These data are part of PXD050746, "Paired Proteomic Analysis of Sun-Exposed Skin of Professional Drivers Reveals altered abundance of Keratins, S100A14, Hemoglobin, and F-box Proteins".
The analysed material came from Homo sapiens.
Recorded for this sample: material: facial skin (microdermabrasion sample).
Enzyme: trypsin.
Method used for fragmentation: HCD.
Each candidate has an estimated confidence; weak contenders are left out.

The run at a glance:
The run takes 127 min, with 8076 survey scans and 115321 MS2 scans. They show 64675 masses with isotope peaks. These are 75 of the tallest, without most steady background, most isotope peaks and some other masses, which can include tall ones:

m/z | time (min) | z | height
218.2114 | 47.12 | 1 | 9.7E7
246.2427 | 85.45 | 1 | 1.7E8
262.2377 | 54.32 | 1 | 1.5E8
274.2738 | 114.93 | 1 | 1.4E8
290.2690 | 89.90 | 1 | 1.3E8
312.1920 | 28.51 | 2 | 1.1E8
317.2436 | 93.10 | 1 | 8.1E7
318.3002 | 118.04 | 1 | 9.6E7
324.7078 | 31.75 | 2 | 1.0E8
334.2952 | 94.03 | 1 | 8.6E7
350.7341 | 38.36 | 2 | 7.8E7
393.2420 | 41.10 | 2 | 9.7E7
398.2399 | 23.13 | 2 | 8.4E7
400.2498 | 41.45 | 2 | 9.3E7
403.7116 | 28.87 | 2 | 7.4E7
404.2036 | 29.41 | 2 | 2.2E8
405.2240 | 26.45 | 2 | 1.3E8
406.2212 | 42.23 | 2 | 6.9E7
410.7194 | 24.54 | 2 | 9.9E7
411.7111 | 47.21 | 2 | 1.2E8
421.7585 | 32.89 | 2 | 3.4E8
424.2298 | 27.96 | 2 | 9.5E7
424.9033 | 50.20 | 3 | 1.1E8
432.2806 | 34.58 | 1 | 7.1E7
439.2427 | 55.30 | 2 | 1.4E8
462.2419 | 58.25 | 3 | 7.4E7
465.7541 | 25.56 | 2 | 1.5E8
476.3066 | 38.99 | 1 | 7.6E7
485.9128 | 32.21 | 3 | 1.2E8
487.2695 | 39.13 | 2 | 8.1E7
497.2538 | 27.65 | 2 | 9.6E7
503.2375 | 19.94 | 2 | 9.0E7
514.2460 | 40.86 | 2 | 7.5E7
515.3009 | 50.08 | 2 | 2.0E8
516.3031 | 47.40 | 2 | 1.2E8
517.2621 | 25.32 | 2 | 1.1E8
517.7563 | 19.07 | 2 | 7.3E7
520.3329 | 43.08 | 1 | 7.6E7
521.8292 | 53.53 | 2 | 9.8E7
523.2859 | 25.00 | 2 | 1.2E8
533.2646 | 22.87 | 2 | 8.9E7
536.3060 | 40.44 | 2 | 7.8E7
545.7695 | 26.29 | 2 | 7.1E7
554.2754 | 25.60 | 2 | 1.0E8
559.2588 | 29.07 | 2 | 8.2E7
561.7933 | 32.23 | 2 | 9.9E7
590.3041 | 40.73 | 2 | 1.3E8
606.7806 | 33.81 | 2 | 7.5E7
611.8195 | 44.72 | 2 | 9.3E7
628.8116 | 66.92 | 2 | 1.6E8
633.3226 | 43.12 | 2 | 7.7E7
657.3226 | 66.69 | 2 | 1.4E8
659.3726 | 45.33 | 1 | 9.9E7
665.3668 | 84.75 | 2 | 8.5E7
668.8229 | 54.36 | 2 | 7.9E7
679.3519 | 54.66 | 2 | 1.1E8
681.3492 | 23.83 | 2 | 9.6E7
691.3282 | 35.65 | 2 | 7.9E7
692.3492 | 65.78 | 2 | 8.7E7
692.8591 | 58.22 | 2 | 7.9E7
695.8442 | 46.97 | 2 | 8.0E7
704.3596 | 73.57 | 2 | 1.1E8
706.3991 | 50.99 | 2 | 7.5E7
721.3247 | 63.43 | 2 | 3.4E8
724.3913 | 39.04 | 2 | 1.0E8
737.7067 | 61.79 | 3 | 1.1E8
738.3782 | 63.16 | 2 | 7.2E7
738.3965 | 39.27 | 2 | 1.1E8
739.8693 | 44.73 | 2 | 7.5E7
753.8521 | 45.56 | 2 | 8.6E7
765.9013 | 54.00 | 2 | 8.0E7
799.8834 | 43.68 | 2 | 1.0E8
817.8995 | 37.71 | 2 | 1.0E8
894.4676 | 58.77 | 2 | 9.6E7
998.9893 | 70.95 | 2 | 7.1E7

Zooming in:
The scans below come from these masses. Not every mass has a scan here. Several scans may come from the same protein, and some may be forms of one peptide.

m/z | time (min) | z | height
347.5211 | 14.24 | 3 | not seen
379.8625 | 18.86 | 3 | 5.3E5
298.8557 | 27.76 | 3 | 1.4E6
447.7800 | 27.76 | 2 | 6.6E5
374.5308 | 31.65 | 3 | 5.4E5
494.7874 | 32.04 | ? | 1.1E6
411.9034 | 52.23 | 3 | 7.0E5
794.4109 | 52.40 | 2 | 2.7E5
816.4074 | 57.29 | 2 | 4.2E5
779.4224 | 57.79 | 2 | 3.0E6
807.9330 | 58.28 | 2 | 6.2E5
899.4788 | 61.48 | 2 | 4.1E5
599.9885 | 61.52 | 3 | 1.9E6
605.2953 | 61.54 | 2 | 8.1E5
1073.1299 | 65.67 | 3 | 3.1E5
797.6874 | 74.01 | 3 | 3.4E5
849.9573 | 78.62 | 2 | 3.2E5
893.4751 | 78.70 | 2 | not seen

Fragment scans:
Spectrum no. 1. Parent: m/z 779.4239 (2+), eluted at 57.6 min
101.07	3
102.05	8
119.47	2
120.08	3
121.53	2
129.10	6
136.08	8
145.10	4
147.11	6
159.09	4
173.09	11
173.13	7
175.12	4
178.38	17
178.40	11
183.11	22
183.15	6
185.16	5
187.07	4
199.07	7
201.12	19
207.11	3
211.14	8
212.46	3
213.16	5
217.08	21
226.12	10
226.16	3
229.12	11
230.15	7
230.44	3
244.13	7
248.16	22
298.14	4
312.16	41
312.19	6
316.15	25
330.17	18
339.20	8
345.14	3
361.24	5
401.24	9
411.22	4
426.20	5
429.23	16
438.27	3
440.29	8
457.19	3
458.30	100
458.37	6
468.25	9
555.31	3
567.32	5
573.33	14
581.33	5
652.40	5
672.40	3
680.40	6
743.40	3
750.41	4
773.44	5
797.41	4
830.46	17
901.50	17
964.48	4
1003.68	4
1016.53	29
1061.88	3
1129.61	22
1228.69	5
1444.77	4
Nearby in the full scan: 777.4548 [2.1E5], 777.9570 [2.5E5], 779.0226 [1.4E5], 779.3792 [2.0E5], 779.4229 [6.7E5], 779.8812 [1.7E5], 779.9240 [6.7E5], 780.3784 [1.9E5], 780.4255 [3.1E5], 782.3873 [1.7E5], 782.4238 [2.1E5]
Annotated peaks:
147.11	y1
248.16	y2
361.24	y3
458.30	y4
573.33	y5
773.44	y7
830.46	y8
901.50	y9
1016.53	y10
1129.61	y11
1228.69	y12
201.12	b2
330.17	b3
429.23	b4
129.10	y1-H2O
230.15	y2-H2O
440.29	y4-H2O
555.31	y5-H2O
183.11	b2-H2O
312.16	b3-H2O
411.22	b4-H2O
173.13	a2
401.24	a4
183.15	int. PL-CO
185.16	int. VL-CO
187.07	int. DA
199.07	int. SE-H2O
211.14	int. PL
213.16	int. VL
217.08	int. SE
229.12	int. EV
298.14	int. SEV-H2O
312.19	int. PLT
316.15	int. SEV
345.14	int. DAGT
102.05	immonium E
Peptide: ISEVLDAGTVDPLTK [firm, 99%]
Protein: Serpin B8 (SERPINB8, P50452)

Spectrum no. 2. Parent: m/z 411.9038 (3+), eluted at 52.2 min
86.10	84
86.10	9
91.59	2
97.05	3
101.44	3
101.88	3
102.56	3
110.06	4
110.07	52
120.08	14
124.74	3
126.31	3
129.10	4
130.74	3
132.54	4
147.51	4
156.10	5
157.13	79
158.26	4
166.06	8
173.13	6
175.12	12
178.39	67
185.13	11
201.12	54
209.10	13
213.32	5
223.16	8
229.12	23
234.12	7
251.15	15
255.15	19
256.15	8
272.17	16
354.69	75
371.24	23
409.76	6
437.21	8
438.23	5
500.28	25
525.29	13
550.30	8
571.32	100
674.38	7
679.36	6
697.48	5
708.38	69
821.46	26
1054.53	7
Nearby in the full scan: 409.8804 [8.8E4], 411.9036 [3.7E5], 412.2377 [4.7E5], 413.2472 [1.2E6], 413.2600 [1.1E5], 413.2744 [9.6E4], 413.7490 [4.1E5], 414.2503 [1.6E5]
Annotated peaks:
175.12	y1
272.17	y2
371.24	y3
500.28	y4
571.32	y5
708.38	y6
354.69	y6²⁺
821.46	y7
525.29	y9²⁺
185.13	b2
255.15	y2-NH3
157.13	a2
201.12	int. LD-CO
209.10	int. HA
223.16	int. LH-CO
229.12	int. LD
251.15	int. LH
437.21	int. HAEV
86.10	immonium L/I
110.07	immonium H
Peptide: ALDILHAEVPR [firm, 99%]
Protein: Phospholipase B1, membrane-associated (PLB1, Q6P1J6)

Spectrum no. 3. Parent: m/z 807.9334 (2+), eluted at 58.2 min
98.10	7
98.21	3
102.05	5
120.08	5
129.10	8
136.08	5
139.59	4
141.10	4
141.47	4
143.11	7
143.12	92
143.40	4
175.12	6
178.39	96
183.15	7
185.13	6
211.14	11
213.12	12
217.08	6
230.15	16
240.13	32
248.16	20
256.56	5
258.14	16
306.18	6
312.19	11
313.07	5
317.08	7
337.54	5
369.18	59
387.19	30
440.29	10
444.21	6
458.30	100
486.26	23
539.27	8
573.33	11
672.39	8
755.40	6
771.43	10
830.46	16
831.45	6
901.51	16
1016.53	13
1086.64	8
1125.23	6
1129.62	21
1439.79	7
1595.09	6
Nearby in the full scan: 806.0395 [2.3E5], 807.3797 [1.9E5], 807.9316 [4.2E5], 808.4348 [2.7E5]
Against scan 1, the neutral mass is about 57.02 Da heavier. Shared peaks include that scan's y2, y4, y5, y8, y9, y10 and y11. Shifted by that mass: scan 1's b2 to 258.14, b3 to 387.19, b4 to 486.26.
Annotated peaks:
248.16	y2
458.30	y4
573.33	y5
672.39	y6
830.46	y8
901.51	y9
1016.53	y10
1129.62	y11
258.14	b2
387.19	b3
486.26	b4
129.10	y1-H2O
440.29	y4-H2O
240.13	b2-H2O
369.18	b3-H2O
143.12	a1
230.15	a2
183.15	int. PL-CO
211.14	int. PL
217.08	int. SE
312.19	int. PLT
102.05	immonium E
Peptide: [+57.0215]-ISEVLDAGTVDPLTK [fair, 70%]
Protein: Serpin B8 (SERPINB8, P50452), if the peptide is right

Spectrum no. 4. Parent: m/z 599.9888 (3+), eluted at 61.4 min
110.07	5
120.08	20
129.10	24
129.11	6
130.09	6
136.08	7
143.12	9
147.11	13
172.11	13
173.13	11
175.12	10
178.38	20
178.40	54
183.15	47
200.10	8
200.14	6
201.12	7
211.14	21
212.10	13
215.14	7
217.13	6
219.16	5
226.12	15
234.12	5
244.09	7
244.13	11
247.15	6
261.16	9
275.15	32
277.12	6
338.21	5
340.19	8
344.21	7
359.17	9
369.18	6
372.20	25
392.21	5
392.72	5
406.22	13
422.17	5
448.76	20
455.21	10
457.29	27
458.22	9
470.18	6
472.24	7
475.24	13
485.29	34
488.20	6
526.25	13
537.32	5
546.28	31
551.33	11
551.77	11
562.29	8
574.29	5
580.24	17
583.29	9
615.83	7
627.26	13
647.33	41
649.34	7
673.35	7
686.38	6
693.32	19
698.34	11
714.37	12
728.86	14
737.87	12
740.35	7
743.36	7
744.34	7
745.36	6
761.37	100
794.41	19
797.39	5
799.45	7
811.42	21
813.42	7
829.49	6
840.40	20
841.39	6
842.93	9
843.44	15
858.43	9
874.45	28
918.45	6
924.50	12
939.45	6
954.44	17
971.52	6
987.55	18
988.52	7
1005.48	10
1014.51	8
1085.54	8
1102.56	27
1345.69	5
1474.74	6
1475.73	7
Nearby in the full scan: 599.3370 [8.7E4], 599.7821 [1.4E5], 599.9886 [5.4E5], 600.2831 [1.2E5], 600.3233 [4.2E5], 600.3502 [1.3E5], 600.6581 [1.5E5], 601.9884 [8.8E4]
Annotated peaks:
175.12	y1
475.24	y3
546.28	y4
647.33	y5
761.37	y6
874.45	y7
987.55	y8
1102.56	y9
615.83	y10²⁺
1345.69	y11
673.35	y11²⁺
1474.74	y12
737.87	y12²⁺
794.41	y13²⁺
842.93	y14²⁺
562.29	y14³⁺
211.14	b2
811.42	b7
406.22	b7²⁺
924.50	b8
458.22	y3-NH3
743.36	y6-H2O
744.34	y6-NH3
1085.54	y9-NH3
728.86	y12-H2O²⁺
340.19	b6-NH3²⁺
183.15	a2
455.21	int. PIED
472.24	int. DKDL
488.20	int. EDKD
698.34	int. PIEDKD
Peptide: IPIEDKDLINTANWR [firm, 99%]
Protein: Desmocollin-3 (DSC3, Q14574)

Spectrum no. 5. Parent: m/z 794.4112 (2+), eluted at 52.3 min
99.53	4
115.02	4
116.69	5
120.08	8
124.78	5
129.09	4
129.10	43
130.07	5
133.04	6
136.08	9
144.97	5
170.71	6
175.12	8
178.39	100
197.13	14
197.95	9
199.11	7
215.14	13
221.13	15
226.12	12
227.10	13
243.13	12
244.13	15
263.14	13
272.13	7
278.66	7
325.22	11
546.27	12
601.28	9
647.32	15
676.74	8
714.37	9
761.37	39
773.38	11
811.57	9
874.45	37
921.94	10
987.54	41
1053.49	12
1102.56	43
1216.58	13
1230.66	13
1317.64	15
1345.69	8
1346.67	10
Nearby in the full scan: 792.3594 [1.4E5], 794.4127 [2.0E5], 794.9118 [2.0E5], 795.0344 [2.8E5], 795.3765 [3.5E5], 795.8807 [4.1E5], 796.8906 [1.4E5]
Against scan 4, this peptide measures about 210.14 Da lighter. Shared peaks include scan 4's y1, y4, y5, y6, y7, y8, y9 and y11. Shifted by that mass: that scan's b7 to 601.28 (b5 here), b8 to 714.37 (b6 here).
Annotated peaks:
175.12	y1
546.27	y4
647.32	y5
761.37	y6
874.45	y7
987.54	y8
1102.56	y9
1230.66	y10
1345.69	y11
243.13	b2
601.28	b5
714.37	b6
215.14	a2
Peptide: IEDKDLINTANWR [firm, 99%]
Protein: Desmocollin-3 (DSC3, Q14574)

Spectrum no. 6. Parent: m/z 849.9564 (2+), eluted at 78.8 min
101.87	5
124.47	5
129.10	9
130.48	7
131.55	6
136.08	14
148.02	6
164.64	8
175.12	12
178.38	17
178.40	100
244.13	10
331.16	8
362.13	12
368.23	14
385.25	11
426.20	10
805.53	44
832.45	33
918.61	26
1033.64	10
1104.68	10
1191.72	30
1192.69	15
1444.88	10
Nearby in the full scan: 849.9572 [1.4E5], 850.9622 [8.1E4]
Annotated peaks:
175.12	y1
385.25	y3
805.53	y7
918.61	y8
1033.64	y9
1104.68	y10
1191.72	y11
368.23	y3-NH3
136.08	immonium Y
Peptide: TADGYSADLPLPLPIR [good, 90%]
Protein: Desmocollin-3 (DSC3, Q14574)

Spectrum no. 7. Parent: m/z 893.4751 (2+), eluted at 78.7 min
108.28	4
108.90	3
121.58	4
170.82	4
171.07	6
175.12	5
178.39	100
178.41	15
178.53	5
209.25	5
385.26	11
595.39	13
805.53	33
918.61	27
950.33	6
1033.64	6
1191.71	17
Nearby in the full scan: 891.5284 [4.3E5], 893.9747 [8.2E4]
Compared with scan 6, the neutral mass is about 87.04 Da heavier. Recurring here: that scan's y1, y3, y7, y8, y9 and y11.
Annotated peaks:
175.12	y1
385.26	y3
595.39	y5
805.53	y7
918.61	y8
1033.64	y9
1191.71	y11
171.07	b2-H2O
Peptide: STADGYSADLPLPLPIR [good, 90%]
Protein: Desmocollin-3 (DSC3, Q14574)

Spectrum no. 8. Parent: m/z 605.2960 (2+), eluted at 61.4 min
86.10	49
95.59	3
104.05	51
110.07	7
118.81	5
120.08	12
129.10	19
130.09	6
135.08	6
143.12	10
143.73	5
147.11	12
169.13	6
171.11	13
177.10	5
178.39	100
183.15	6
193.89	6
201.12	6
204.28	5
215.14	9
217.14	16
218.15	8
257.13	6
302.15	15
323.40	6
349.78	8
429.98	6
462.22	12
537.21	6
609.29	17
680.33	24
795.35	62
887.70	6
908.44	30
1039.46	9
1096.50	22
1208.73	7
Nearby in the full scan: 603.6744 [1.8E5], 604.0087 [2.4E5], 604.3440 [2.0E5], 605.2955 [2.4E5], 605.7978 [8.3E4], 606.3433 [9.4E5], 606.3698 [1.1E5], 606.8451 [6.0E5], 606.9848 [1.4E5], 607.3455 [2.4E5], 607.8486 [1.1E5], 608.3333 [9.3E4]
Annotated peaks:
147.11	y1
218.15	y2
462.22	y4
609.29	y5
680.33	y6
795.35	y7
908.44	y8
1039.46	y9
1096.50	y10
171.11	b2
302.15	b3
129.10	y1-H2O
130.09	y1-NH3
201.12	y2-NH3
143.12	a2
86.10	immonium L/I
104.05	immonium M
120.08	immonium F
Peptide: LGMIDAFDEAK [firm, 99%]
Protein: Serpin B8 (SERPINB8, P50452)

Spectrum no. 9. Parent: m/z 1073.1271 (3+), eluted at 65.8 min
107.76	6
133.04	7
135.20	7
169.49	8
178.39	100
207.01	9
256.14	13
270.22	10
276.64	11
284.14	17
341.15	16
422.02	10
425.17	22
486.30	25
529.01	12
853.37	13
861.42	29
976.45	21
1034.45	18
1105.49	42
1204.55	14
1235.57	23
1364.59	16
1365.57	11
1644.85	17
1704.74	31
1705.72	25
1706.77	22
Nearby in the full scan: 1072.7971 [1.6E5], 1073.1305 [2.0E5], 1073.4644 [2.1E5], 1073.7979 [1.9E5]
Annotated peaks:
486.30	y4
861.42	y7
976.45	y8
1105.49	y9
1204.55	y10
1364.59	y11
1704.74	y14
341.15	int. PDQ
425.17	int. PPDD
133.04	immonium C(cam)
Peptide: SGGC[+57.0215]PPDDGPC[+57.0215]LLSVPDQC[+57.0215]VEDSQC[+57.0215]PLTR with an M+1 precursor [tentative, 45%] or SGGC[+57.0215]PPDDGPC[+57.0215]LLSVPDQ[+0.9840]C[+57.0215]VEDSQC[+57.0215]PLTR [tentative, 40%]
Protein: WAP four-disulfide core domain protein 5 (WFDC5, Q8TCV5)

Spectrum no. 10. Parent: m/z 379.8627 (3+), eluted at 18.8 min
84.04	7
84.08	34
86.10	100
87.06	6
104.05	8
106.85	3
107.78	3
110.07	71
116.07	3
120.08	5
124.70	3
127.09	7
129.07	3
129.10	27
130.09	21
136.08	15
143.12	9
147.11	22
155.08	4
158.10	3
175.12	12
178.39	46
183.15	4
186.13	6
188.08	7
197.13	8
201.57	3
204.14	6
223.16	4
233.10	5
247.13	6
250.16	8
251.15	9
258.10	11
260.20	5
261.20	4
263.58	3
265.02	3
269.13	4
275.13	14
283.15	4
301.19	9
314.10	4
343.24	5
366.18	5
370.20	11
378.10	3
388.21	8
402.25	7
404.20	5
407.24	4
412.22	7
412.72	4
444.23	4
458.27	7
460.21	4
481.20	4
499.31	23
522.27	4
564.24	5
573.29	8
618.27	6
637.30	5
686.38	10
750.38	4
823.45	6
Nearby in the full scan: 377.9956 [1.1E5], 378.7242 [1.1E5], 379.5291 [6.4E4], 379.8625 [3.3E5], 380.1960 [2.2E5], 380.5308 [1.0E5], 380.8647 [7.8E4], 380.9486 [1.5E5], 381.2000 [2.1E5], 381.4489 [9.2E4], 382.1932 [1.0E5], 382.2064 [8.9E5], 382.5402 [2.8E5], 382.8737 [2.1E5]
Annotated peaks:
147.11	y1
260.20	y2
407.24	y3
522.27	y4
637.30	y5
750.38	y6
444.23	y7²⁺
251.15	b2
388.21	b3
366.18	b6²⁺
129.10	y1-H2O
130.09	y1-NH3
343.24	y3-CH4SO
458.27	y4-CH4SO
573.29	y5-CH4SO
686.38	y6-CH4SO
823.45	y7-CH4SO
370.20	b3-H2O
223.16	a2
247.13	int. HH-CO
275.13	int. HH
378.10	int. DDM[+15.9949]
84.08	immonium K-NH3
86.10	immonium L/I
104.05	immonium M
110.07	immonium H
Peptide: IHHLDDM[+15.9949]LK [firm, 99%]
Protein: Tuftelin (TUFT1, Q9NNX1)

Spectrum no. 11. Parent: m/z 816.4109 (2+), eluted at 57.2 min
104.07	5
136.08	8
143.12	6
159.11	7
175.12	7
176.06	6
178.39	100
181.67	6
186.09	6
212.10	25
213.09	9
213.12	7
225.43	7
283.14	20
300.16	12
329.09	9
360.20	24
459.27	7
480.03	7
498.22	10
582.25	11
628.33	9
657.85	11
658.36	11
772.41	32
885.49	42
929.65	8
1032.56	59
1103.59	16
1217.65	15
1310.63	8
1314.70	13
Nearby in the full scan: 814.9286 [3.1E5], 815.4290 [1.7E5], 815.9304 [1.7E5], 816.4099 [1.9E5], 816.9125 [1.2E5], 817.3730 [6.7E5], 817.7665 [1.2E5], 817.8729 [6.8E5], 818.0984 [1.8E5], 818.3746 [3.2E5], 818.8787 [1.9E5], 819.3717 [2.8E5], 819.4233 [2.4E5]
Annotated peaks:
175.12	y1
360.20	y4
459.27	y5
658.36	y7
772.41	y8
885.49	y9
1032.56	y10
1103.59	y11
1217.65	y12
1314.70	y13
657.85	y13²⁺
213.09	b2-H2O
582.25	b6-H2O
186.09	int. NA
212.10	int. PN
283.14	int. PNA
Peptide: ETSPNAFLNQAVAGGR [firm, 99%]
Protein: Phospholipase B1, membrane-associated (PLB1, Q6P1J6)

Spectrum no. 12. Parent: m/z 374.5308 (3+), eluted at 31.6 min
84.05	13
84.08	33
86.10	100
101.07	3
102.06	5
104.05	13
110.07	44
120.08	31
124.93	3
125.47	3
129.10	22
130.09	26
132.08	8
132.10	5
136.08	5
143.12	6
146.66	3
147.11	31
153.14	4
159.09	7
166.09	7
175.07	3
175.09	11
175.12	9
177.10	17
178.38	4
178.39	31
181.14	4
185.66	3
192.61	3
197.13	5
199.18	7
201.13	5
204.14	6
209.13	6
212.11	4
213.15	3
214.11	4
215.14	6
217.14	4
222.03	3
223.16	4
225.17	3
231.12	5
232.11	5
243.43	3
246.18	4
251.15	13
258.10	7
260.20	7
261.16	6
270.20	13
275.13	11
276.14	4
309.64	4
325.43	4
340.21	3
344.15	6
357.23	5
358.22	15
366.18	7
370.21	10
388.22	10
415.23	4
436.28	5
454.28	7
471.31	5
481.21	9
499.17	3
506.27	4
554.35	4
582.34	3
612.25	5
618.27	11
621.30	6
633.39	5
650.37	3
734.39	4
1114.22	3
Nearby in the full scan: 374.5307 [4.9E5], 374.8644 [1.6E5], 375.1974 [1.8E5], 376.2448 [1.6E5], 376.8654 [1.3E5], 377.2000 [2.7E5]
Against scan 10, this peptide measures about 16.00 Da lighter. Recurring here: scan 10's b2, b3, b6²⁺, y1 and y2. Shifted by that mass: that scan's y4 to 506.27, y5 to 621.30, y6 to 734.39.
Annotated peaks:
147.11	y1
260.20	y2
506.27	y4
621.30	y5
734.39	y6
251.15	b2
388.22	b3
366.18	b6²⁺
129.10	y1-H2O
130.09	y1-NH3
370.21	b3-H2O
223.16	a2
344.15	int. LDD
481.21	int. HLDD
84.08	immonium K-NH3
86.10	immonium L/I
104.05	immonium M
110.07	immonium H
Peptide: IHHLDDMLK [firm, 99%]
Protein: Tuftelin (TUFT1, Q9NNX1)

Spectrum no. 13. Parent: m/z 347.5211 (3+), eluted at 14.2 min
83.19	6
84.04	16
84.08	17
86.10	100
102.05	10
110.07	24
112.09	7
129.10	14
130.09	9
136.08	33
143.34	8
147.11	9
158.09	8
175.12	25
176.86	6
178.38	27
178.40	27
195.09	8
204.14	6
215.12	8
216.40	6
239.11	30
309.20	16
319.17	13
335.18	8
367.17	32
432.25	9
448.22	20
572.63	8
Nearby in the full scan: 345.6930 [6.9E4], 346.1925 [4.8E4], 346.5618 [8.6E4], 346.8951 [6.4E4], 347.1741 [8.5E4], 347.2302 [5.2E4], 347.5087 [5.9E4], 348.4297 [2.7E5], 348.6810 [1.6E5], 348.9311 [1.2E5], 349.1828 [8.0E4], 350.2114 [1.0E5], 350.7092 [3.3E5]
Annotated peaks:
175.12	y1
319.17	y3
448.22	y4
239.11	b2
367.17	b3
158.09	y1-NH3
215.12	y2-NH3
84.04	immonium E-H2O
86.10	immonium L/I
102.05	immonium E
110.07	immonium H
112.09	immonium R-NH3
Peptide: THQLIESGR [firm, 98%]
Protein: Phospholipase B1, membrane-associated (PLB1, Q6P1J6)

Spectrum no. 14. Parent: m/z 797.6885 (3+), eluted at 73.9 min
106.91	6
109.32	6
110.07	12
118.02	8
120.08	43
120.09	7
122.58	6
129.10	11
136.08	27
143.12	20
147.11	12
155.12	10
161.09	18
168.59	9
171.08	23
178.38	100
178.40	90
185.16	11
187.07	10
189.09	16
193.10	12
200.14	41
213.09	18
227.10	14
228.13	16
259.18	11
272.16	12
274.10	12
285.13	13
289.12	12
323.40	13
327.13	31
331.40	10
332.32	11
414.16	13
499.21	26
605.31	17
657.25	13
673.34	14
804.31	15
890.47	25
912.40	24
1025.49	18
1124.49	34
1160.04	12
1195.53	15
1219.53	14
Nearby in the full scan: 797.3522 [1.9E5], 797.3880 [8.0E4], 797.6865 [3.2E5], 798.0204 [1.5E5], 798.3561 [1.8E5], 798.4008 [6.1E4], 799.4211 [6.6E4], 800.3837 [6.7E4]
Annotated peaks:
147.11	y1
161.09	y3²⁺
605.31	y5
912.40	y7
1124.49	y9
189.09	b2
1195.53	b11
129.10	y1-H2O
171.08	b2-H2O
274.10	int. SEG
327.13	int. PDN
414.16	int. PDNS
657.25	int. PDC[+57.0215]FH
804.31	int. PDC[+57.0215]FHF
110.07	immonium H
120.08	immonium F
Peptide: TSEGLPDNSFFAPDC[+57.0215]FHFSSK with an M+1 precursor [good, 85%]
Protein: Phospholipase B1, membrane-associated (PLB1, Q6P1J6)

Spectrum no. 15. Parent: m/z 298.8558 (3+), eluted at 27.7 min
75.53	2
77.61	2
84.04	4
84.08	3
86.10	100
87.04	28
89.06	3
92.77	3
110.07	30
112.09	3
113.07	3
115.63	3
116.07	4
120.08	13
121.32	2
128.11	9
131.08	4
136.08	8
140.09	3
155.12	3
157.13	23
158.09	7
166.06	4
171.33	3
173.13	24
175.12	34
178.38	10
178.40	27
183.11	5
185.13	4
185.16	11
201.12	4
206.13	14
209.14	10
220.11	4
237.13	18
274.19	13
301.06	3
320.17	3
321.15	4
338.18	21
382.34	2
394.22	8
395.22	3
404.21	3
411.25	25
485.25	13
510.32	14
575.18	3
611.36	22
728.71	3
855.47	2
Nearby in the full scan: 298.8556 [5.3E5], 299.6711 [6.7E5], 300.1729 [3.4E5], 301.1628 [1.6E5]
Annotated peaks:
175.12	y1
274.19	y2
411.25	y3
206.13	y3²⁺
510.32	y4
611.36	y5
185.13	b2
158.09	y1-NH3
394.22	y3-NH3
157.13	a2
173.13	int. VT-CO
183.11	int. VT-H2O
201.12	int. VT
209.14	int. VH-CO
237.13	int. VH
320.17	int. TVH-H2O
338.18	int. TVH
86.10	immonium L/I
110.07	immonium H
112.09	immonium R-NH3
Peptide: ALVTVHVR [firm, 99%]
Protein: Desmocollin-3 (DSC3, Q14574)

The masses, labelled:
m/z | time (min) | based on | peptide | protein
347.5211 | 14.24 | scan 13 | THQLIESGR | PLB1
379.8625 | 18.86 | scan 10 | IHHLDDM[+15.9949]LK | TUFT1
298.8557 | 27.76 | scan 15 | ALVTVHVR | DSC3
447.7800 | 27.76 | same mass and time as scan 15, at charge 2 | ALVTVHVR | DSC3
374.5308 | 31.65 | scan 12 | IHHLDDMLK | TUFT1
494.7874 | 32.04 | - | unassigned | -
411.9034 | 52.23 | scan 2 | ALDILHAEVPR | PLB1
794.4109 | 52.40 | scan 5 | IEDKDLINTANWR | DSC3
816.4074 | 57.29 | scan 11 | ETSPNAFLNQAVAGGR | PLB1
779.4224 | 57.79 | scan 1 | ISEVLDAGTVDPLTK | SERPINB8
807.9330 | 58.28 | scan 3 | [+57.0215]-ISEVLDAGTVDPLTK (uncertain) | SERPINB8, if the peptide is right
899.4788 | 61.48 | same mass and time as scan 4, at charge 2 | IPIEDKDLINTANWR | DSC3
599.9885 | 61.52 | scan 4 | IPIEDKDLINTANWR | DSC3
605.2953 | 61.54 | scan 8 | LGMIDAFDEAK | SERPINB8
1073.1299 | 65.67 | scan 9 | SGGC[+57.0215]PPDDGPC[+57.0215]LLSVPDQC[+57.0215]VEDSQC[+57.0215]PLTR with an M+1 precursor (uncertain) | WFDC5
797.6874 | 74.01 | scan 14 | TSEGLPDNSFFAPDC[+57.0215]FHFSSK with an M+1 precursor | PLB1
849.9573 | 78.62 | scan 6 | TADGYSADLPLPLPIR | DSC3
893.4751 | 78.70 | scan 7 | STADGYSADLPLPLPIR | DSC3

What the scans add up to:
- Scans 1 and 8: 2 peptides of Serpin B8 (SERPINB8, P50452). These scans cover residues 144-158 and 286-296 of its 374 residues. Scan 3 may belong here too.
- Scans 2, 11, 13 and 14: 4 peptides of Phospholipase B1, membrane-associated (PLB1, Q6P1J6). These scans cover residues 461-476, 537-547, 608-616 and 639-659 of its 1458 residues.
- Scans 4, 5, 6, 7 and 15: 5 peptides of Desmocollin-3 (DSC3, Q14574). These scans cover residues 216-232, 376-390 and 456-463 of its 896 residues.